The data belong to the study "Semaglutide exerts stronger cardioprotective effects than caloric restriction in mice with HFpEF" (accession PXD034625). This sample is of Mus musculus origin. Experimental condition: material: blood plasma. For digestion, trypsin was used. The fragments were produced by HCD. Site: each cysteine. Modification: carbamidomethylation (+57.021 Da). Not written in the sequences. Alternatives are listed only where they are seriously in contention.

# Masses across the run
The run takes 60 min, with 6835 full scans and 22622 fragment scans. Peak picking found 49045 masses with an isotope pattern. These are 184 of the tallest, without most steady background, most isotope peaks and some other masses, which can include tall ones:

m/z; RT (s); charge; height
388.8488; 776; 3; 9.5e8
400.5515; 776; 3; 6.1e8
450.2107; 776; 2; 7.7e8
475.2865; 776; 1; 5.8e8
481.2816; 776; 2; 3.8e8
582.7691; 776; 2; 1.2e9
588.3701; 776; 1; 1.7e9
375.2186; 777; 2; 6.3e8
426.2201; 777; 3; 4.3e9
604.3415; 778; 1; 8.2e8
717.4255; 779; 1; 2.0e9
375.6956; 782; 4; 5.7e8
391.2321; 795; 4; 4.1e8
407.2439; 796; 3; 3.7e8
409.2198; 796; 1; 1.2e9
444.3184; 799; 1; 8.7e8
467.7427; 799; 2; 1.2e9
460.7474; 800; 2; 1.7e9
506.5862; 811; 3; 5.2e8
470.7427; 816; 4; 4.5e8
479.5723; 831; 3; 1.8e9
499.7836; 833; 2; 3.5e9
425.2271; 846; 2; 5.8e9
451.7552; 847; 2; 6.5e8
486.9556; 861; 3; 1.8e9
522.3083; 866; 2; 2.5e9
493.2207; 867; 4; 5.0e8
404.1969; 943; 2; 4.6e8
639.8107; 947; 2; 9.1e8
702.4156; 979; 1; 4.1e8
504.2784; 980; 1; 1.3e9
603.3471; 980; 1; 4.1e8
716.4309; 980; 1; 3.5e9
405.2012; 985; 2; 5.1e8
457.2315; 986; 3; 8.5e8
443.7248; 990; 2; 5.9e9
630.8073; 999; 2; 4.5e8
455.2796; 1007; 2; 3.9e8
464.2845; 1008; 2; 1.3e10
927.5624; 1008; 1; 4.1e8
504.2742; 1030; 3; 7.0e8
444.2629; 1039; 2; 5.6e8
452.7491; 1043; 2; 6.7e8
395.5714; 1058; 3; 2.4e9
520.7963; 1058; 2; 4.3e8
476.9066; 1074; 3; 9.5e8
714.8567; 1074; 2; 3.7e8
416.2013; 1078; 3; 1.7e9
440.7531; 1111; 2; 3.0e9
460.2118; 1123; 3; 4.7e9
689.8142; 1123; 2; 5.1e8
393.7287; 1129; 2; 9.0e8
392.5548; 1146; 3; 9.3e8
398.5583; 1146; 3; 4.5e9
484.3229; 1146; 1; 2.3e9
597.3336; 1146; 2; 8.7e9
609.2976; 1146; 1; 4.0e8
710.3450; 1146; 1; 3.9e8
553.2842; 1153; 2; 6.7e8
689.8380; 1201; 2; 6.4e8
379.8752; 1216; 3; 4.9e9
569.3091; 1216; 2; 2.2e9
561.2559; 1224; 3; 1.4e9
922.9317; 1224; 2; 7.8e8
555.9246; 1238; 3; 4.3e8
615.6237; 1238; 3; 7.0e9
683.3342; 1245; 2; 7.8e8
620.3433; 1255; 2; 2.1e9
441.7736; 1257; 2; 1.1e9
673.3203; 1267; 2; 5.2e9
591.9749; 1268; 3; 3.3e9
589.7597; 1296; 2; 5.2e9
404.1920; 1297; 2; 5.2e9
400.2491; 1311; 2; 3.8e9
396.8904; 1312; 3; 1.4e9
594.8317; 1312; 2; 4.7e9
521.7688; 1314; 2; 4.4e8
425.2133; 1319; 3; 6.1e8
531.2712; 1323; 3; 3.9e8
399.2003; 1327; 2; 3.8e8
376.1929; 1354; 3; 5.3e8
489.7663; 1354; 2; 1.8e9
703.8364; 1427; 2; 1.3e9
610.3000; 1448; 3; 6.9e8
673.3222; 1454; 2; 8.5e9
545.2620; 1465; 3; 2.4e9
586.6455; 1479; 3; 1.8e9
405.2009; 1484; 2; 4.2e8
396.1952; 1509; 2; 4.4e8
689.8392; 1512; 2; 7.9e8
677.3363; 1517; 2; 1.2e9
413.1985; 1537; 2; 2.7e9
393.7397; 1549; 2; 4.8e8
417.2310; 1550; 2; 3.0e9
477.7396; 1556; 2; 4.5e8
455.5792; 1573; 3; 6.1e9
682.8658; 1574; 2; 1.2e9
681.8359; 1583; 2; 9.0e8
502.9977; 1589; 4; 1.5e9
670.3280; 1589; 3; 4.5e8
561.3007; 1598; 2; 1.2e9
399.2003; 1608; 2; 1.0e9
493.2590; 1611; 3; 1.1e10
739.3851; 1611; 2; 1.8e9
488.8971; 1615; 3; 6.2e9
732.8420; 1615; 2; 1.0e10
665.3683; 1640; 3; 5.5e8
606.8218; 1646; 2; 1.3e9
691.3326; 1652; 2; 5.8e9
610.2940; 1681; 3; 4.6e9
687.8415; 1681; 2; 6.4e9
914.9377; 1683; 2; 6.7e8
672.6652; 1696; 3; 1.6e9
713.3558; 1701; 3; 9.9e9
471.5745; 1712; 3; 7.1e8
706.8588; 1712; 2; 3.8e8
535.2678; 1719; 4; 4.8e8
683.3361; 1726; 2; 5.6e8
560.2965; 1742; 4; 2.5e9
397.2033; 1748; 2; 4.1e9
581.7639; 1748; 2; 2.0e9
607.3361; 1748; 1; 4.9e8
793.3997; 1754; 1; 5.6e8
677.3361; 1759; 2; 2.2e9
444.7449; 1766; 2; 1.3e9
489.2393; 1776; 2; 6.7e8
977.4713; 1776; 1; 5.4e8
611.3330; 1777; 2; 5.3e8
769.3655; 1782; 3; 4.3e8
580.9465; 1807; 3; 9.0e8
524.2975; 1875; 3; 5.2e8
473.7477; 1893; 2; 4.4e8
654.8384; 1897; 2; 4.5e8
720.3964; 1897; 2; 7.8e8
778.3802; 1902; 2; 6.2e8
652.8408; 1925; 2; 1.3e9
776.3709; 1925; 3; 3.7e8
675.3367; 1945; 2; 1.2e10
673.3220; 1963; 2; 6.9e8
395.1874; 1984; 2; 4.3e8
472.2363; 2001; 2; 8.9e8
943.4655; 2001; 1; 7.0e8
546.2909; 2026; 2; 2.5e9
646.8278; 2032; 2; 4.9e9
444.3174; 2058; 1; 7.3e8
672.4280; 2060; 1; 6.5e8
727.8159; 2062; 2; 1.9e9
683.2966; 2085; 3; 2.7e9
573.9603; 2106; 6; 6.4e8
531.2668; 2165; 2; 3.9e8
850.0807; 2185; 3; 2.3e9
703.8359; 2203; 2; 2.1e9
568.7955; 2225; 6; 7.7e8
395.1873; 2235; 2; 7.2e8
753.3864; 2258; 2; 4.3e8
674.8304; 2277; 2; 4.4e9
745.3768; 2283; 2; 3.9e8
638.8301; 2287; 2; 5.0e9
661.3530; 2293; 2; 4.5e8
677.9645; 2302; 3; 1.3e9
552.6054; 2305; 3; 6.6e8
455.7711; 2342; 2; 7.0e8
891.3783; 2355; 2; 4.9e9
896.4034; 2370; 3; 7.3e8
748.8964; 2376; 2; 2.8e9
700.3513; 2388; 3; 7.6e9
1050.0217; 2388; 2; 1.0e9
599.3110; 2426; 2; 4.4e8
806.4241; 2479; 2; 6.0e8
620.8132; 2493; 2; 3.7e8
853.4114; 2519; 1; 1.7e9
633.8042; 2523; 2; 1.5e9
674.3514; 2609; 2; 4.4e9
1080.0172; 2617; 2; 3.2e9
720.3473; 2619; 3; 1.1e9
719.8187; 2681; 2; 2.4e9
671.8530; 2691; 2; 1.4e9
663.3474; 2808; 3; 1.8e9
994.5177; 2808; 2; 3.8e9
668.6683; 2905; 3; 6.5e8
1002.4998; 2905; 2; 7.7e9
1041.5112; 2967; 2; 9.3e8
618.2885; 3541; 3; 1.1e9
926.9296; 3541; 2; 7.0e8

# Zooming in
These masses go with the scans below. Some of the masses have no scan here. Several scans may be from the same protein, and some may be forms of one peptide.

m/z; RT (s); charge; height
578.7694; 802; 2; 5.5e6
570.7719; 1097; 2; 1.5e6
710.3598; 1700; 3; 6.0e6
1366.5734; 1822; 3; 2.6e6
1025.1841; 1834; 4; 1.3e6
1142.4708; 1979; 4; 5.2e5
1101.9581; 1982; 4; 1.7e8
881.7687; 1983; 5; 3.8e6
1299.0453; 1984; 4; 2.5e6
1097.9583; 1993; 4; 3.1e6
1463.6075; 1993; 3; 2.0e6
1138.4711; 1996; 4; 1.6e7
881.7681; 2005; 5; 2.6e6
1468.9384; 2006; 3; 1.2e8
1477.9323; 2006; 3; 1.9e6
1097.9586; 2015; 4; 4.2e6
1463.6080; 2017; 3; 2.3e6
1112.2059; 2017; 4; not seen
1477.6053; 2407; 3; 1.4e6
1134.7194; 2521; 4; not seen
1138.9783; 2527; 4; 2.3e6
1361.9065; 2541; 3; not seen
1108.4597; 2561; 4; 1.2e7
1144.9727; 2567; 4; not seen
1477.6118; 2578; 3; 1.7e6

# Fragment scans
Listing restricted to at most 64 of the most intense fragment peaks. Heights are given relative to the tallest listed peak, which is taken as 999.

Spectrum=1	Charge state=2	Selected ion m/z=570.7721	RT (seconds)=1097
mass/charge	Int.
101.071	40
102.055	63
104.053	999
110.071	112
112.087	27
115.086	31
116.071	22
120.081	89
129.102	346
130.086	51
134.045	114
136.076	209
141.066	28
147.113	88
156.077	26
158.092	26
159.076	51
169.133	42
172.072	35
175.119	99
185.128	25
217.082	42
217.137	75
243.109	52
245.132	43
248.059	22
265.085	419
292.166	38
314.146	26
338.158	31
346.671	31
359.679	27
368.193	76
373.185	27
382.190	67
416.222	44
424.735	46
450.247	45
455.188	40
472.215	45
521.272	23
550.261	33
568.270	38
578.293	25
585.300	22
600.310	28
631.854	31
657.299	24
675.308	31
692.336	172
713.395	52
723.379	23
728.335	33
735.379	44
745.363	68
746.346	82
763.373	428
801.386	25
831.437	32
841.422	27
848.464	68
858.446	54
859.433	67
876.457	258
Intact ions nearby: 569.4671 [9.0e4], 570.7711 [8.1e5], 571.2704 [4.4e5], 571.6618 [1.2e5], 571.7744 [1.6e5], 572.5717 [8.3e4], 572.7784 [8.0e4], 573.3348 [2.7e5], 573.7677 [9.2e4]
Proposed sequence: YKGTAGNALMD
Assignment confidence: near certain, 98%
Assigned peaks: 134.045 y1 | 265.085 y2 | 292.166 b2 | 521.272 b5 | 578.293 b6 | 692.336 b7 | 346.671 b7++ | 763.373 b8 | 382.190 b8++ | 876.457 b9 | 675.308 b7-NH3 | 338.158 b7-NH3++ | 745.363 b8-H2O | 746.346 b8-NH3 | 373.185 b8-H2O++ | 858.446 b9-H2O | 859.433 b9-NH3 | 735.379 a8 | 848.464 a9 | 141.066 int. GT-H2O | 159.076 int. GT | 172.072 int. GN | 185.128 int. AL | 217.137 int. LM-CO | 243.109 int. AGN | 245.132 int. LM | 314.146 int. AGNA | 104.053 immonium M | 136.076 immonium Y

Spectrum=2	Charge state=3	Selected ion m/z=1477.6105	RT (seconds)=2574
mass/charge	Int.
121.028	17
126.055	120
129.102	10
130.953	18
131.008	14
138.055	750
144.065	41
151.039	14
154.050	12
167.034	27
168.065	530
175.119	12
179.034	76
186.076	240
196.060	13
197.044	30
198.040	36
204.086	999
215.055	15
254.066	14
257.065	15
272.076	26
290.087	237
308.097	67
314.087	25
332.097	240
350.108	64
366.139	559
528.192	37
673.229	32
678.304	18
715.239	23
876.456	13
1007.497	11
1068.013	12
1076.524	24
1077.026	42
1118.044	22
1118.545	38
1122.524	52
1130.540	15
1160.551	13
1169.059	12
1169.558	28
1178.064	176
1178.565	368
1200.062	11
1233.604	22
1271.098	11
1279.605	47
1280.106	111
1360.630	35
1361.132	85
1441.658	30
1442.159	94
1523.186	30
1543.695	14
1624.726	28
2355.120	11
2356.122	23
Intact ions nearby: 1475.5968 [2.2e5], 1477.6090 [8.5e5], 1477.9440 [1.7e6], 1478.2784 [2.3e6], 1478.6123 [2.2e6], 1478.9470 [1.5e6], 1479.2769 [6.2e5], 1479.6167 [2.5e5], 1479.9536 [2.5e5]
Proposed sequence: YKGTAGNALMDGASQLVGEN(+2277.79)R at M+1
Assignment confidence: very likely, 90%
Assigned peaks: 175.119 y1 | 876.456 b9 | 1007.497 b10 | 1122.524 b11 | 138.055 HexNAc fragment | 144.065 HexNAc fragment | 168.065 HexNAc-2H2O | 186.076 HexNAc-H2O | 204.086 HexNAc | 290.087 NeuGc-H2O | 308.097 NeuGc | 366.139 HexHexNAc | 528.192 Hex2HexNAc | 1076.524 Y0++ | 1178.064 Y1++ | 1279.605 Y2++ | 1360.630 Y3++ | 1441.658 Y4++ | 2355.120 Y1 | 1077.026 Y0++ iso1 | 1178.565 Y1++ iso1 | 1280.106 Y2++ iso1 | 1361.132 Y3++ iso1 | 1442.159 Y4++ iso1 | 2356.122 Y1 iso1

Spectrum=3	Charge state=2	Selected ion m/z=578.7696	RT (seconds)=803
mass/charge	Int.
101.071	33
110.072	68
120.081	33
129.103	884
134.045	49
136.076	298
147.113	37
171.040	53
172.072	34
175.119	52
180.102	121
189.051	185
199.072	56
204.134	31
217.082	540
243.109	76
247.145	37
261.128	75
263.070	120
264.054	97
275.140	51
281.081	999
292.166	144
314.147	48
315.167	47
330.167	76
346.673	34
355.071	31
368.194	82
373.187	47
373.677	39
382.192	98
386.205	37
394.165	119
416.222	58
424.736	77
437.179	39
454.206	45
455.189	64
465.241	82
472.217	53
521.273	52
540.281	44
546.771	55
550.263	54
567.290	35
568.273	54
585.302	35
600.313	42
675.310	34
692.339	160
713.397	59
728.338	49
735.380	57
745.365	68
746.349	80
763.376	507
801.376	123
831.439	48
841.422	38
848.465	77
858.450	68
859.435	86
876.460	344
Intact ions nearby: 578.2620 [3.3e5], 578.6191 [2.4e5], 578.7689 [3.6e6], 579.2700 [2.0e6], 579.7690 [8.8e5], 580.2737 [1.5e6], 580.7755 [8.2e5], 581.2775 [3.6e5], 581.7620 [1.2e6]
Against scan 1, this peptide measures about 15.99 Da heavier. Shared peaks include scan 1's b2, b5, b7, b7++, b8, b8++, b9 and y1. Moved by the same mass: scan 1's y2 to 281.081.
Proposed sequence: YKGTAGNALM(+15.99)D
Assignment confidence: near certain, 98%
Assigned peaks: 134.045 y1 | 281.081 y2 | 394.165 y3 | 292.166 b2 | 521.273 b5 | 692.339 b7 | 346.673 b7++ | 763.376 b8 | 382.192 b8++ | 876.460 b9 | 217.082 y2-CH4SO | 263.070 y2-H2O | 330.167 y3-CH4SO | 801.376 y9-CH4SO | 275.140 b2-NH3 | 675.310 b7-NH3 | 745.365 b8-H2O | 746.349 b8-NH3 | 373.187 b8-H2O++ | 373.677 b8-NH3++ | 858.450 b9-H2O | 859.435 b9-NH3 | 735.380 a8 | 848.465 a9 | 546.771 parent-CH4SO++ | 172.072 int. GN | 243.109 int. AGN | 261.128 int. LM(+15.99) | 314.147 int. AGNA | 136.076 immonium Y

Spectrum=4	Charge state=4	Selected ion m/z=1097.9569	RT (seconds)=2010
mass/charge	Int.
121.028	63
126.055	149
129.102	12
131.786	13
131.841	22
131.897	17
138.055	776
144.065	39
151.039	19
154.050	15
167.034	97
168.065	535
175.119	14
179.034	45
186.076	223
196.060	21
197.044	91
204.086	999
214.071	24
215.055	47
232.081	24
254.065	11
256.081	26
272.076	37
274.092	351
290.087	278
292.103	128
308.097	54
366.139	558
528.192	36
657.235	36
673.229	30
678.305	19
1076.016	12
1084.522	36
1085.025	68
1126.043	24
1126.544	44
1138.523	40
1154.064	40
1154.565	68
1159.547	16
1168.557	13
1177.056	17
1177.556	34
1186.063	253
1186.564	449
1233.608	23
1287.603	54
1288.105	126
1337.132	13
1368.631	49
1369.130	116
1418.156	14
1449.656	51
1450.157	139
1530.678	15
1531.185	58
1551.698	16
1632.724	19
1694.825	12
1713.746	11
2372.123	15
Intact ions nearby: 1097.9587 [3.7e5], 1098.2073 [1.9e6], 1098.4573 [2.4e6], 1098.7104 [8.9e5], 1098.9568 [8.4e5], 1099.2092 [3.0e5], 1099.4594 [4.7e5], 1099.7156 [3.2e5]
Proposed sequence: not identified

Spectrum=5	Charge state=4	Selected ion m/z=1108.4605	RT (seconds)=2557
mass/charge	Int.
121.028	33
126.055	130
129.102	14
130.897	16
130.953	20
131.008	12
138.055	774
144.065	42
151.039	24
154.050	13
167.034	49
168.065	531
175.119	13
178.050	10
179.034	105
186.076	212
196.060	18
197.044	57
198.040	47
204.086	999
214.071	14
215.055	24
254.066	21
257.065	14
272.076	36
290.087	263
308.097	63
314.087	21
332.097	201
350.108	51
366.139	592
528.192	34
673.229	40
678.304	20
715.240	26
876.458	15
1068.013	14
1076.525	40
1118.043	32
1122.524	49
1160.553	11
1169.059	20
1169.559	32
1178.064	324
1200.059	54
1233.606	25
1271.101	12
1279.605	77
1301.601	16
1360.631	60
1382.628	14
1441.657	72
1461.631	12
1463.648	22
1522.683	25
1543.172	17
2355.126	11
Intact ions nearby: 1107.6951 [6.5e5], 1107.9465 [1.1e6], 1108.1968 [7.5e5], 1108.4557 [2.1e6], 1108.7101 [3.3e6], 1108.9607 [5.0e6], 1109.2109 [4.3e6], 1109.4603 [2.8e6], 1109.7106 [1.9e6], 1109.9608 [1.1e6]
Proposed sequence: no reliable match

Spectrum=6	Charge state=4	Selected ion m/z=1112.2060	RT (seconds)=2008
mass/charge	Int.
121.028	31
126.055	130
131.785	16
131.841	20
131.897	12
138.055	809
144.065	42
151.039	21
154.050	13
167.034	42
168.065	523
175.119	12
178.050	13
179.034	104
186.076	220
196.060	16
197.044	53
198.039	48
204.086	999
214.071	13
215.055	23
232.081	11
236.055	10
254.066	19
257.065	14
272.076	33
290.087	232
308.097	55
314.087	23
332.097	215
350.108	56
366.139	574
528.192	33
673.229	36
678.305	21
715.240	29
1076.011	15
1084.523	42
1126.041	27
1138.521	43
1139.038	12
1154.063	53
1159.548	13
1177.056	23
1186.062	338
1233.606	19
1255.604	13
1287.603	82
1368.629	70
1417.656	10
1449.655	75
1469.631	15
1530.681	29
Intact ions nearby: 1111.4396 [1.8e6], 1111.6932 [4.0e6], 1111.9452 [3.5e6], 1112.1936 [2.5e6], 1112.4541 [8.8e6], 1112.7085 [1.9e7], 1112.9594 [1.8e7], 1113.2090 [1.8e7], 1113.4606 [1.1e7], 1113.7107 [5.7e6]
Proposed sequence: unassigned

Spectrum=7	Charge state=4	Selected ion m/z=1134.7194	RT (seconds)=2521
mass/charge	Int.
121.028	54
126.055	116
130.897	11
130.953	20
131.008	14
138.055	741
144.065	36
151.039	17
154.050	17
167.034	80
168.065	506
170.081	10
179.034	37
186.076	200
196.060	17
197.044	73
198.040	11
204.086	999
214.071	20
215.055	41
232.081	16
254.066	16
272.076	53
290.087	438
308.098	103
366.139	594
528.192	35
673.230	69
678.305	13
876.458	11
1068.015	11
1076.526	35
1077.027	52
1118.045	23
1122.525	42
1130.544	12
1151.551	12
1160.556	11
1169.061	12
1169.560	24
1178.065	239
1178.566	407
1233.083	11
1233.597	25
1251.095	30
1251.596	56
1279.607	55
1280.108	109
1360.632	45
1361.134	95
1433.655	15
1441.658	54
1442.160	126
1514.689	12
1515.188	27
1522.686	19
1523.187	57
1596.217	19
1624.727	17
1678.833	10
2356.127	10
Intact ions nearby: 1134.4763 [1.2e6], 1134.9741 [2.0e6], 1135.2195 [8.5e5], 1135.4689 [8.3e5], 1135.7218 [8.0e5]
Proposed sequence: unknown

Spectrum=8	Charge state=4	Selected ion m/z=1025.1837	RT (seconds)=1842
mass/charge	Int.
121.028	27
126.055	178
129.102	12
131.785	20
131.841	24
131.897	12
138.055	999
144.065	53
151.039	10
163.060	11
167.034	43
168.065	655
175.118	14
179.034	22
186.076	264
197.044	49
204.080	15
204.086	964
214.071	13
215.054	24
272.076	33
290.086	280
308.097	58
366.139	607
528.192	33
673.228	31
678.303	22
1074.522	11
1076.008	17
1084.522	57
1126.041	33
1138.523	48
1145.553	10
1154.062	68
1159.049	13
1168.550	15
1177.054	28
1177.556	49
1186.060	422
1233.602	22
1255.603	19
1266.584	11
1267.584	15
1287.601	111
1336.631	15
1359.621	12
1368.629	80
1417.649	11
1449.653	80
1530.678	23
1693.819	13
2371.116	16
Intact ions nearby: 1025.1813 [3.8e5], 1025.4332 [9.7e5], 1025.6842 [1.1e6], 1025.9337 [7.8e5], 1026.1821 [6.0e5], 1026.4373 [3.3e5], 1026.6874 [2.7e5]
Proposed sequence: YKGTAGNALM(+15.99)DGASQLVGEN(+1929.67)R
Assignment confidence: very likely, 90%
Assigned peaks: 175.118 y1 | 1145.553 y11 | 1138.523 b11 | 1266.584 b13 | 1693.819 b17 | 1074.522 b11-CH4SO | 138.055 HexNAc fragment | 144.065 HexNAc fragment | 168.065 HexNAc-2H2O | 186.076 HexNAc-H2O | 204.086 HexNAc | 290.086 NeuGc-H2O | 308.097 NeuGc | 366.139 HexHexNAc | 528.192 Hex2HexNAc | 1084.522 Y0++ | 1186.060 Y1++ | 1287.601 Y2++ | 1368.629 Y3++ | 1449.653 Y4++ | 1530.678 Y5++ | 2371.116 Y1 | 1267.584 b13 iso1

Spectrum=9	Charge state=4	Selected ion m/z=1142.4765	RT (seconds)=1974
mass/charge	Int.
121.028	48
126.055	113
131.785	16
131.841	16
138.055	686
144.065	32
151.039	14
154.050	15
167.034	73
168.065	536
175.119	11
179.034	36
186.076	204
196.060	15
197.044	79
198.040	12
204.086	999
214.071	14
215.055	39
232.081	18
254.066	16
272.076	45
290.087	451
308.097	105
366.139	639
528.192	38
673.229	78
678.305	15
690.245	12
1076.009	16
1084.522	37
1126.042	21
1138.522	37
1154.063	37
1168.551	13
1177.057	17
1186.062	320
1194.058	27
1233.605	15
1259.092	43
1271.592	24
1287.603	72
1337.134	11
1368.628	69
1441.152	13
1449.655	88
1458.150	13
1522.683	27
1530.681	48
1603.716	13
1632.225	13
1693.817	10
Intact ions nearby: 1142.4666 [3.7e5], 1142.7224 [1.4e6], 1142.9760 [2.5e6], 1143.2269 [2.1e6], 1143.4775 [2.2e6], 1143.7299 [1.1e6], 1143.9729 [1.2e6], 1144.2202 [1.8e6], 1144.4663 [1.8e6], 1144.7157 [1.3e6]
Proposed sequence: unidentified

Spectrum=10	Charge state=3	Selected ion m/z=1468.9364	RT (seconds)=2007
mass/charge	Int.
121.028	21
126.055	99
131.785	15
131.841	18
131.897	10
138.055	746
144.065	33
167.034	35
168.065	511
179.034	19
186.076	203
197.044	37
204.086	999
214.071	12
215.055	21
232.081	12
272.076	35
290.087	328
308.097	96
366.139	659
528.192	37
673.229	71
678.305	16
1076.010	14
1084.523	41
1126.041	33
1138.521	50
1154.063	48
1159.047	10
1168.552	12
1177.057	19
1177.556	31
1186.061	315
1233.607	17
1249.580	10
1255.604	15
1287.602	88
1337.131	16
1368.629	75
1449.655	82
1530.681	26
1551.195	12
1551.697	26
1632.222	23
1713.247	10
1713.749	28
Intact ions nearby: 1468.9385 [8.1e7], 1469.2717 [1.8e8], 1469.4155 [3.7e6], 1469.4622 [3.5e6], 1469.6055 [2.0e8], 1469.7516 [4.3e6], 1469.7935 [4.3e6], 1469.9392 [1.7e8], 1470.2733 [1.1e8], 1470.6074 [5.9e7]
Proposed sequence: none found

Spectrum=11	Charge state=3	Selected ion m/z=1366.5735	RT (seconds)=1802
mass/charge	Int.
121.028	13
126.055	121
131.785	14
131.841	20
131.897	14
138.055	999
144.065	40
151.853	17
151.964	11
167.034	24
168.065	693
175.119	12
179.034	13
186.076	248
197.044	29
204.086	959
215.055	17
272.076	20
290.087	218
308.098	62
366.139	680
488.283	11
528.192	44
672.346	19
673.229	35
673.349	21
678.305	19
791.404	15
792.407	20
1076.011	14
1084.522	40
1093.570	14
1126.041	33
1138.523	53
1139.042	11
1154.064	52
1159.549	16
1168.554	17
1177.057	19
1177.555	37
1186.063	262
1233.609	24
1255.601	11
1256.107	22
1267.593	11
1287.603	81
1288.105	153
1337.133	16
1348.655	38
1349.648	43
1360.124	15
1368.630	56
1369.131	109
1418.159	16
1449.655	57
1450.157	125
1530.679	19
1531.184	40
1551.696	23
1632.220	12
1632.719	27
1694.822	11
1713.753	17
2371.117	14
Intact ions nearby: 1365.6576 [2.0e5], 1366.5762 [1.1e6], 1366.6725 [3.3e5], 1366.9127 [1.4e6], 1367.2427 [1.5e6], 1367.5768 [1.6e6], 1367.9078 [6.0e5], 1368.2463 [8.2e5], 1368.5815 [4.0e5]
Proposed sequence: unassigned

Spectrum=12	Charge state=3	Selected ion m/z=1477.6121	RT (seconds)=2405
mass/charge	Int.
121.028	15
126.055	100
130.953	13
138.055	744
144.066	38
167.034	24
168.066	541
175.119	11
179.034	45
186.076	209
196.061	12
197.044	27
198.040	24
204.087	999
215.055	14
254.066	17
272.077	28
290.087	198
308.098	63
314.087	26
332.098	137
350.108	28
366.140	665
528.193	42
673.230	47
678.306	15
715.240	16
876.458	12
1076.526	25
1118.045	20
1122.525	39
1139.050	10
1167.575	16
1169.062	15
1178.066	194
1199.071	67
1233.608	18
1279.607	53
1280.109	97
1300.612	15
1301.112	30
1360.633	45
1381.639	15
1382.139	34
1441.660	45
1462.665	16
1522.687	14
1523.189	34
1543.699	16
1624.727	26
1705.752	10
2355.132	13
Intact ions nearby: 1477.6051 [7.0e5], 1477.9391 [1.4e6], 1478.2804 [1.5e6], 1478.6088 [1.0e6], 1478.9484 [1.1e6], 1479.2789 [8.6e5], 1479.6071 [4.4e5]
Proposed sequence: not identified

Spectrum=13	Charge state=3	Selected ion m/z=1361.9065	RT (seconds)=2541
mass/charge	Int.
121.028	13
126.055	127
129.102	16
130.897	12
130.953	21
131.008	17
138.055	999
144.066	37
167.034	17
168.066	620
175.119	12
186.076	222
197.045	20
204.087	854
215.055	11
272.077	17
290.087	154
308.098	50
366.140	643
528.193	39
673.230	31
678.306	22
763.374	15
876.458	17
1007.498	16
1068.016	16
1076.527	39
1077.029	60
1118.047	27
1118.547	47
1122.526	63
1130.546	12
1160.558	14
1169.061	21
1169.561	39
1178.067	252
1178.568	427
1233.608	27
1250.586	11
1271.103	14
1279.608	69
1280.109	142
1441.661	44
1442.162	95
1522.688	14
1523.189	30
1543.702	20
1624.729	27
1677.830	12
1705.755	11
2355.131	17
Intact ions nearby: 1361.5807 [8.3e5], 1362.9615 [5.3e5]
Proposed sequence: YKGTAGNALMDGASQLVGEN(+1929.67)R at M+2
Assignment confidence: very likely, 90%
Assigned peaks: 175.119 y1 | 763.374 b8 | 876.458 b9 | 1007.498 b10 | 1122.526 b11 | 1250.586 b13 | 1677.830 b17 | 138.055 HexNAc fragment | 144.066 HexNAc fragment | 168.066 HexNAc-2H2O | 186.076 HexNAc-H2O | 204.087 HexNAc | 290.087 NeuGc-H2O | 308.098 NeuGc | 366.140 HexHexNAc | 528.193 Hex2HexNAc | 1076.527 Y0++ | 1178.067 Y1++ | 1279.608 Y2++ | 1441.661 Y4++ | 1522.688 Y5++ | 2355.131 Y1 | 1077.029 Y0++ iso1 | 1178.568 Y1++ iso1 | 1280.109 Y2++ iso1 | 1442.162 Y4++ iso1 | 1523.189 Y5++ iso1

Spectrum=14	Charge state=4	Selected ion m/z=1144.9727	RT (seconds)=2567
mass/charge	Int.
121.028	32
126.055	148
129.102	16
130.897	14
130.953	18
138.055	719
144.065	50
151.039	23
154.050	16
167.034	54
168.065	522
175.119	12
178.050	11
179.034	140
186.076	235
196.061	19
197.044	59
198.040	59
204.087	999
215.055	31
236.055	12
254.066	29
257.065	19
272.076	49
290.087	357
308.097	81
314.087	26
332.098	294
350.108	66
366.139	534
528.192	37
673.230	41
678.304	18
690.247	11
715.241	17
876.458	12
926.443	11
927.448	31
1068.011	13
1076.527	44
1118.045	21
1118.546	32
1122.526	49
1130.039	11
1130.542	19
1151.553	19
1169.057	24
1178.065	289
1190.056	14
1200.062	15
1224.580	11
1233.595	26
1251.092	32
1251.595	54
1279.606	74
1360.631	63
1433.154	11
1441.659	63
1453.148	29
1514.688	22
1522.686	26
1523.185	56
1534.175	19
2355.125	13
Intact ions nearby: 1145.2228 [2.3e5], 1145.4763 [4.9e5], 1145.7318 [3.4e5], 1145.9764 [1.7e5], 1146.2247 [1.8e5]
Proposed sequence: none found

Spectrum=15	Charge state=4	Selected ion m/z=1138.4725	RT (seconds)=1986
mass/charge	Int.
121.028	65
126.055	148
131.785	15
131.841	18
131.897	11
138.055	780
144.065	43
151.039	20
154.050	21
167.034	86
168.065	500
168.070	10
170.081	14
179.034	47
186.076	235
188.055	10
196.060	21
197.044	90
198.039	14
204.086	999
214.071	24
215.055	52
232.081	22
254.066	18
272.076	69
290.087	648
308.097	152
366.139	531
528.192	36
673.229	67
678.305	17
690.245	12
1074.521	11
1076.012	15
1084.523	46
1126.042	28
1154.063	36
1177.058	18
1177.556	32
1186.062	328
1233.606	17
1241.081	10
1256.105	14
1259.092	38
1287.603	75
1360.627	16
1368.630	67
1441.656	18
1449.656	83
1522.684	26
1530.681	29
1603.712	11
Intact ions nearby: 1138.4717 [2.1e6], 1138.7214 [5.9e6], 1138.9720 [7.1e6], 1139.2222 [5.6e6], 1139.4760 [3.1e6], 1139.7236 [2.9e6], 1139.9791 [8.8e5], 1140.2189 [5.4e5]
Proposed sequence: unassigned

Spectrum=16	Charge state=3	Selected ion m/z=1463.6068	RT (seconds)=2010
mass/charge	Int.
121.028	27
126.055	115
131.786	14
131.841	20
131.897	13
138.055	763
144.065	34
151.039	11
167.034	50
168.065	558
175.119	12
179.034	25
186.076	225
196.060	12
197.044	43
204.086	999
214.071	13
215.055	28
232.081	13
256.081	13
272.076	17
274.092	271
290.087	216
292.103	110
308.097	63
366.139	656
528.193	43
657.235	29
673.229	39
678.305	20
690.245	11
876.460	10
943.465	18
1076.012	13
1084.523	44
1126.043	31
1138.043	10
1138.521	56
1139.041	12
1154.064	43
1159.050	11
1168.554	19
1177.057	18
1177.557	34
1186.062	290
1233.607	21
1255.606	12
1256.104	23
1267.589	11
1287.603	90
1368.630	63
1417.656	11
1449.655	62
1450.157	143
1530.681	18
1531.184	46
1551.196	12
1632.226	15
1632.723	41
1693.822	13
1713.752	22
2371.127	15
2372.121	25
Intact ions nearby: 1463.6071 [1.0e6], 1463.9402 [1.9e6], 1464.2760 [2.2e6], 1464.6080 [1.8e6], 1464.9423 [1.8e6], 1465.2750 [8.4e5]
Proposed sequence: YKGTAGNALM(+15.99)DGASQLVGEN(+2220.77)R
Assignment confidence: very likely, 90%
Assigned peaks: 175.119 y1 | 876.460 b9 | 1138.521 b11 | 1693.822 b17 | 138.055 HexNAc fragment | 144.065 HexNAc fragment | 168.065 HexNAc-2H2O | 186.076 HexNAc-H2O | 204.086 HexNAc | 274.092 NeuAc-H2O | 290.087 NeuGc-H2O | 292.103 NeuAc | 308.097 NeuGc | 366.139 HexHexNAc | 528.193 Hex2HexNAc | 657.235 HexHexNAcNeuAc | 1084.523 Y0++ | 1186.062 Y1++ | 1287.603 Y2++ | 1368.630 Y3++ | 1449.655 Y4++ | 1530.681 Y5++ | 2371.127 Y1 | 1450.157 Y4++ iso1 | 1531.184 Y5++ iso1 | 2372.121 Y1 iso1

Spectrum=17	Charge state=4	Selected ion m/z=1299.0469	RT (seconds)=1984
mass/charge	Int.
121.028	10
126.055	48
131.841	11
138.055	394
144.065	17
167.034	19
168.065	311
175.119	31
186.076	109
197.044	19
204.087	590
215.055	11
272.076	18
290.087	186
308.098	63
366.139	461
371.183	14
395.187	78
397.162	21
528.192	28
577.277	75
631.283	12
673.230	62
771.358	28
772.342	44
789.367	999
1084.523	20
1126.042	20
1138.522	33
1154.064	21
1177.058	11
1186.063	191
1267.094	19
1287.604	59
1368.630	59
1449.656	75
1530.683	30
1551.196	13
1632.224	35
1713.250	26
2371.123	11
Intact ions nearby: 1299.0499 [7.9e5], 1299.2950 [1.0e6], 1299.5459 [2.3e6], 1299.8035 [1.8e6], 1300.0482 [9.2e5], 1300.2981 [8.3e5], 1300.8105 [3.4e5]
Proposed sequence: not identified

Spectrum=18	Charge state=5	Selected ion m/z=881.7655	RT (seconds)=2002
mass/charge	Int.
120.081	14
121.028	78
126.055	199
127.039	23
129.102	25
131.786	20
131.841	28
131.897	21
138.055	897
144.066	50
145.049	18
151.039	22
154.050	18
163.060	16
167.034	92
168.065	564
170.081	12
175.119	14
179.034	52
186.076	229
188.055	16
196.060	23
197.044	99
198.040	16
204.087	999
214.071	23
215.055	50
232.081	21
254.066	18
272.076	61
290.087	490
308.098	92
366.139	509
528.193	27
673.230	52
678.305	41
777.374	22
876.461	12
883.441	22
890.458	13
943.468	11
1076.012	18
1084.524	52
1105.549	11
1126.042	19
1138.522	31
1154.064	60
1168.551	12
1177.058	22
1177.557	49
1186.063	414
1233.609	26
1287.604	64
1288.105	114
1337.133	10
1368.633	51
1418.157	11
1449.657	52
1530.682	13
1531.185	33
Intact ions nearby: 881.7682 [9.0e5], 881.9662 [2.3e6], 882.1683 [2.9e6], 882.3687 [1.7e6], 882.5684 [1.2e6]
Proposed sequence: unidentified

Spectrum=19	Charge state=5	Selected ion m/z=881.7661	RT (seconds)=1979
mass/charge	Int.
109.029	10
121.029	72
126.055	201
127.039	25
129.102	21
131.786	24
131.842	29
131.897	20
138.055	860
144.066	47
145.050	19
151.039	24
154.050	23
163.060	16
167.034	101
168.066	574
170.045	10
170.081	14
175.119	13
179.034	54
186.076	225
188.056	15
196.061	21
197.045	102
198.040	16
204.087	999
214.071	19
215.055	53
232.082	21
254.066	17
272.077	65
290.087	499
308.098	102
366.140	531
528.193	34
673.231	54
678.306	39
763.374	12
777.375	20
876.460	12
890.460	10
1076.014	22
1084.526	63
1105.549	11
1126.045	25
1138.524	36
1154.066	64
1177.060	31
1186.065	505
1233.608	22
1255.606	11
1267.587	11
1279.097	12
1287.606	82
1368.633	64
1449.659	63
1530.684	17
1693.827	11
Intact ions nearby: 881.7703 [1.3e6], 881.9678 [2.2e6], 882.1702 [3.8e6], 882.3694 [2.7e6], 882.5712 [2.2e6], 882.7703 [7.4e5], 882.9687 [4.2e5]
Proposed sequence: YKGTAGNALM(+15.99)DGASQLVGEN(+2236.76)R
Assignment confidence: very likely, 90%
Assigned peaks: 175.119 y1 | 763.374 b8 | 876.460 b9 | 1138.524 b11 | 1693.827 b17 | 138.055 HexNAc fragment | 144.066 HexNAc fragment | 168.066 HexNAc-2H2O | 186.076 HexNAc-H2O | 204.087 HexNAc | 290.087 NeuGc-H2O | 308.098 NeuGc | 366.140 HexHexNAc | 528.193 Hex2HexNAc | 1084.526 Y0++ | 1186.065 Y1++ | 1287.606 Y2++ | 1368.633 Y3++ | 1449.659 Y4++ | 1530.684 Y5++

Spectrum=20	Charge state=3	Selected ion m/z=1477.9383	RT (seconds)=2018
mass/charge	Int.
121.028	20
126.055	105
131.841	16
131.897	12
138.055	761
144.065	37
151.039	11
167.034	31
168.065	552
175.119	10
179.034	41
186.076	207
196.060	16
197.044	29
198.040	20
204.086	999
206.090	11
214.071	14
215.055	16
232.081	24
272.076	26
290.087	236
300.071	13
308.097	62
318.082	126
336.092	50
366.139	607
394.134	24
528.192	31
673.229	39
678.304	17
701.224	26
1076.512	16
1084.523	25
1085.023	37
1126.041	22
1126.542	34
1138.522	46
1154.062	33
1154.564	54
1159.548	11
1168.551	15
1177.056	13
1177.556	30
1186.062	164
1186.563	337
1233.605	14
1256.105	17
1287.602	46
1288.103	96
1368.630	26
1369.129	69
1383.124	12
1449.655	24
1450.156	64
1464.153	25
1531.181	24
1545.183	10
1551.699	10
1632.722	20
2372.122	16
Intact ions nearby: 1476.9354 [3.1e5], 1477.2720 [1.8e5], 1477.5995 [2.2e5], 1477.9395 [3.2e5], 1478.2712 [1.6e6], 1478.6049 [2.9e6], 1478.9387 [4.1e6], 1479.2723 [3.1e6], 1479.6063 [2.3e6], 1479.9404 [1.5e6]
Proposed sequence: unknown

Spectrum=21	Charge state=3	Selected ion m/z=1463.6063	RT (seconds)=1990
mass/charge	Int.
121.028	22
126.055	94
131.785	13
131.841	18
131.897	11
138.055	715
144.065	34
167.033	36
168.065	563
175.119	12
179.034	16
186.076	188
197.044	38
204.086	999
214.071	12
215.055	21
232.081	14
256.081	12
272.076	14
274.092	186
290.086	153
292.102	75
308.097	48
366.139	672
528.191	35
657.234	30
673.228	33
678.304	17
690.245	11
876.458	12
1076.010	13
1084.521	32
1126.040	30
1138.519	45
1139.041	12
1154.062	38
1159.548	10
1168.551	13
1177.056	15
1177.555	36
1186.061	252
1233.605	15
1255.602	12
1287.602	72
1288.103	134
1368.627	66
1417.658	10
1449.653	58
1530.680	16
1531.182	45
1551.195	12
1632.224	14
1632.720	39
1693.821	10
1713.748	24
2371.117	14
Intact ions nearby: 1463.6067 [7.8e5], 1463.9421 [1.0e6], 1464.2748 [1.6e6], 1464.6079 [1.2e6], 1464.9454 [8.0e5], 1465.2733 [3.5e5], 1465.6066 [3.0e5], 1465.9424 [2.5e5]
Proposed sequence: YKGTAGNALM(+15.99)DGASQLVGEN(+2220.77)R
Assignment confidence: very likely, 90%
Assigned peaks: 175.119 y1 | 876.458 b9 | 1138.519 b11 | 1693.821 b17 | 138.055 HexNAc fragment | 144.065 HexNAc fragment | 168.065 HexNAc-2H2O | 186.076 HexNAc-H2O | 204.086 HexNAc | 274.092 NeuAc-H2O | 290.086 NeuGc-H2O | 292.102 NeuAc | 308.097 NeuGc | 366.139 HexHexNAc | 528.191 Hex2HexNAc | 657.234 HexHexNAcNeuAc | 1084.521 Y0++ | 1186.061 Y1++ | 1287.602 Y2++ | 1368.627 Y3++ | 1449.653 Y4++ | 1530.680 Y5++ | 2371.117 Y1 | 1288.103 Y2++ iso1 | 1531.182 Y5++ iso1

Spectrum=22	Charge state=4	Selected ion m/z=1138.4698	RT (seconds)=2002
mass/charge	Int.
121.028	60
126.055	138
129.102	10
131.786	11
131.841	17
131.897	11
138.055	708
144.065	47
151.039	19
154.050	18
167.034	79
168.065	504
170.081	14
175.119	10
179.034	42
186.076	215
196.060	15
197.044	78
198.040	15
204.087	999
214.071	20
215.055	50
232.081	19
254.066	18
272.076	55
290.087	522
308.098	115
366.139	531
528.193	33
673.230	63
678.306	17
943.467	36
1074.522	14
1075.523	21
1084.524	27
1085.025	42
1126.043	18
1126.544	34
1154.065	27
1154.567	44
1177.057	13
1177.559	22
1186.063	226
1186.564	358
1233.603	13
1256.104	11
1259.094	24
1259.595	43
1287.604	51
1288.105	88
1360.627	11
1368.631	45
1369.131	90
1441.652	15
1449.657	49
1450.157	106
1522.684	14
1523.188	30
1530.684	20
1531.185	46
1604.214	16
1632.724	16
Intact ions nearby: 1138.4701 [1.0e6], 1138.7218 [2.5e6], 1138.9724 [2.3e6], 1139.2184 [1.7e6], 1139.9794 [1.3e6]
Proposed sequence: no peptide assigned

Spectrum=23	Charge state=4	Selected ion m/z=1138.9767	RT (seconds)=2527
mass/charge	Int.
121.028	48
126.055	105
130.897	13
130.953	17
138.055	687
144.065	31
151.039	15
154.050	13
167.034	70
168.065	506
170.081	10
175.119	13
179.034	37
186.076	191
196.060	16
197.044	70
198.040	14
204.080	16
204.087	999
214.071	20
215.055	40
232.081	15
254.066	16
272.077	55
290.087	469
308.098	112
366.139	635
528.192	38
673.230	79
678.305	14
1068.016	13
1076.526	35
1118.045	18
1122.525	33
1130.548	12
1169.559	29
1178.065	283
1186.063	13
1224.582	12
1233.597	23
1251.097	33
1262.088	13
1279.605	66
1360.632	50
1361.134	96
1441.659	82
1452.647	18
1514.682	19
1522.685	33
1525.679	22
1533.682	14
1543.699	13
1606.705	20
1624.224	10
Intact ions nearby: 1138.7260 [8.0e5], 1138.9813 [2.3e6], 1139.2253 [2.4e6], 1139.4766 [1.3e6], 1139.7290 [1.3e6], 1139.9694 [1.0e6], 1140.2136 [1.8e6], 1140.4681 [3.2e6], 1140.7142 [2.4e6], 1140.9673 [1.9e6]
Proposed sequence: unidentified

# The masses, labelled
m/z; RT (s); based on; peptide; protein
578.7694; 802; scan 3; YKGTAGNALM(+15.99)D; Fgb
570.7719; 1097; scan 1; YKGTAGNALMD; Fgb
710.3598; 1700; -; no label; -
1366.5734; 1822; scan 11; no label; -
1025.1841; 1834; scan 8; YKGTAGNALM(+15.99)DGASQLVGEN(+1929.67)R; Fgb
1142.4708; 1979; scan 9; no label; -
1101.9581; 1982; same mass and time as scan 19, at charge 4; YKGTAGNALM(+15.99)DGASQLVGEN(+2236.76)R; Fgb
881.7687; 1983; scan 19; YKGTAGNALM(+15.99)DGASQLVGEN(+2236.76)R; Fgb
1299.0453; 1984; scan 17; no label; -
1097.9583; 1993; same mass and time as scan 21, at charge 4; YKGTAGNALM(+15.99)DGASQLVGEN(+2220.77)R; Fgb
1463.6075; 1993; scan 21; YKGTAGNALM(+15.99)DGASQLVGEN(+2220.77)R; Fgb
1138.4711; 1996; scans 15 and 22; no label; -
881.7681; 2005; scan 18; no label; -
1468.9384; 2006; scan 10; no label; -
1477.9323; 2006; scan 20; no label; -
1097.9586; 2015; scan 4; no label; -
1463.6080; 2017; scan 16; YKGTAGNALM(+15.99)DGASQLVGEN(+2220.77)R; Fgb
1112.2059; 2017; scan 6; no label; -
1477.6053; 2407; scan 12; no label; -
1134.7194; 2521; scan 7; no label; -
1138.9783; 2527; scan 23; no label; -
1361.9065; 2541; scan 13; YKGTAGNALMDGASQLVGEN(+1929.67)R at M+2; Fgb
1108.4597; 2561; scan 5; no label; -
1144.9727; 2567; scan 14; no label; -
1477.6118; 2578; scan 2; YKGTAGNALMDGASQLVGEN(+2277.79)R at M+1; Fgb

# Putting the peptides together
- Scans 1, 2, 3, 8, 13, 16, 19 and 21: 2 peptides of Fibrinogen beta chain (Fgb, Q8K0E8). These scans cover residues 365-385 of its 481 residues.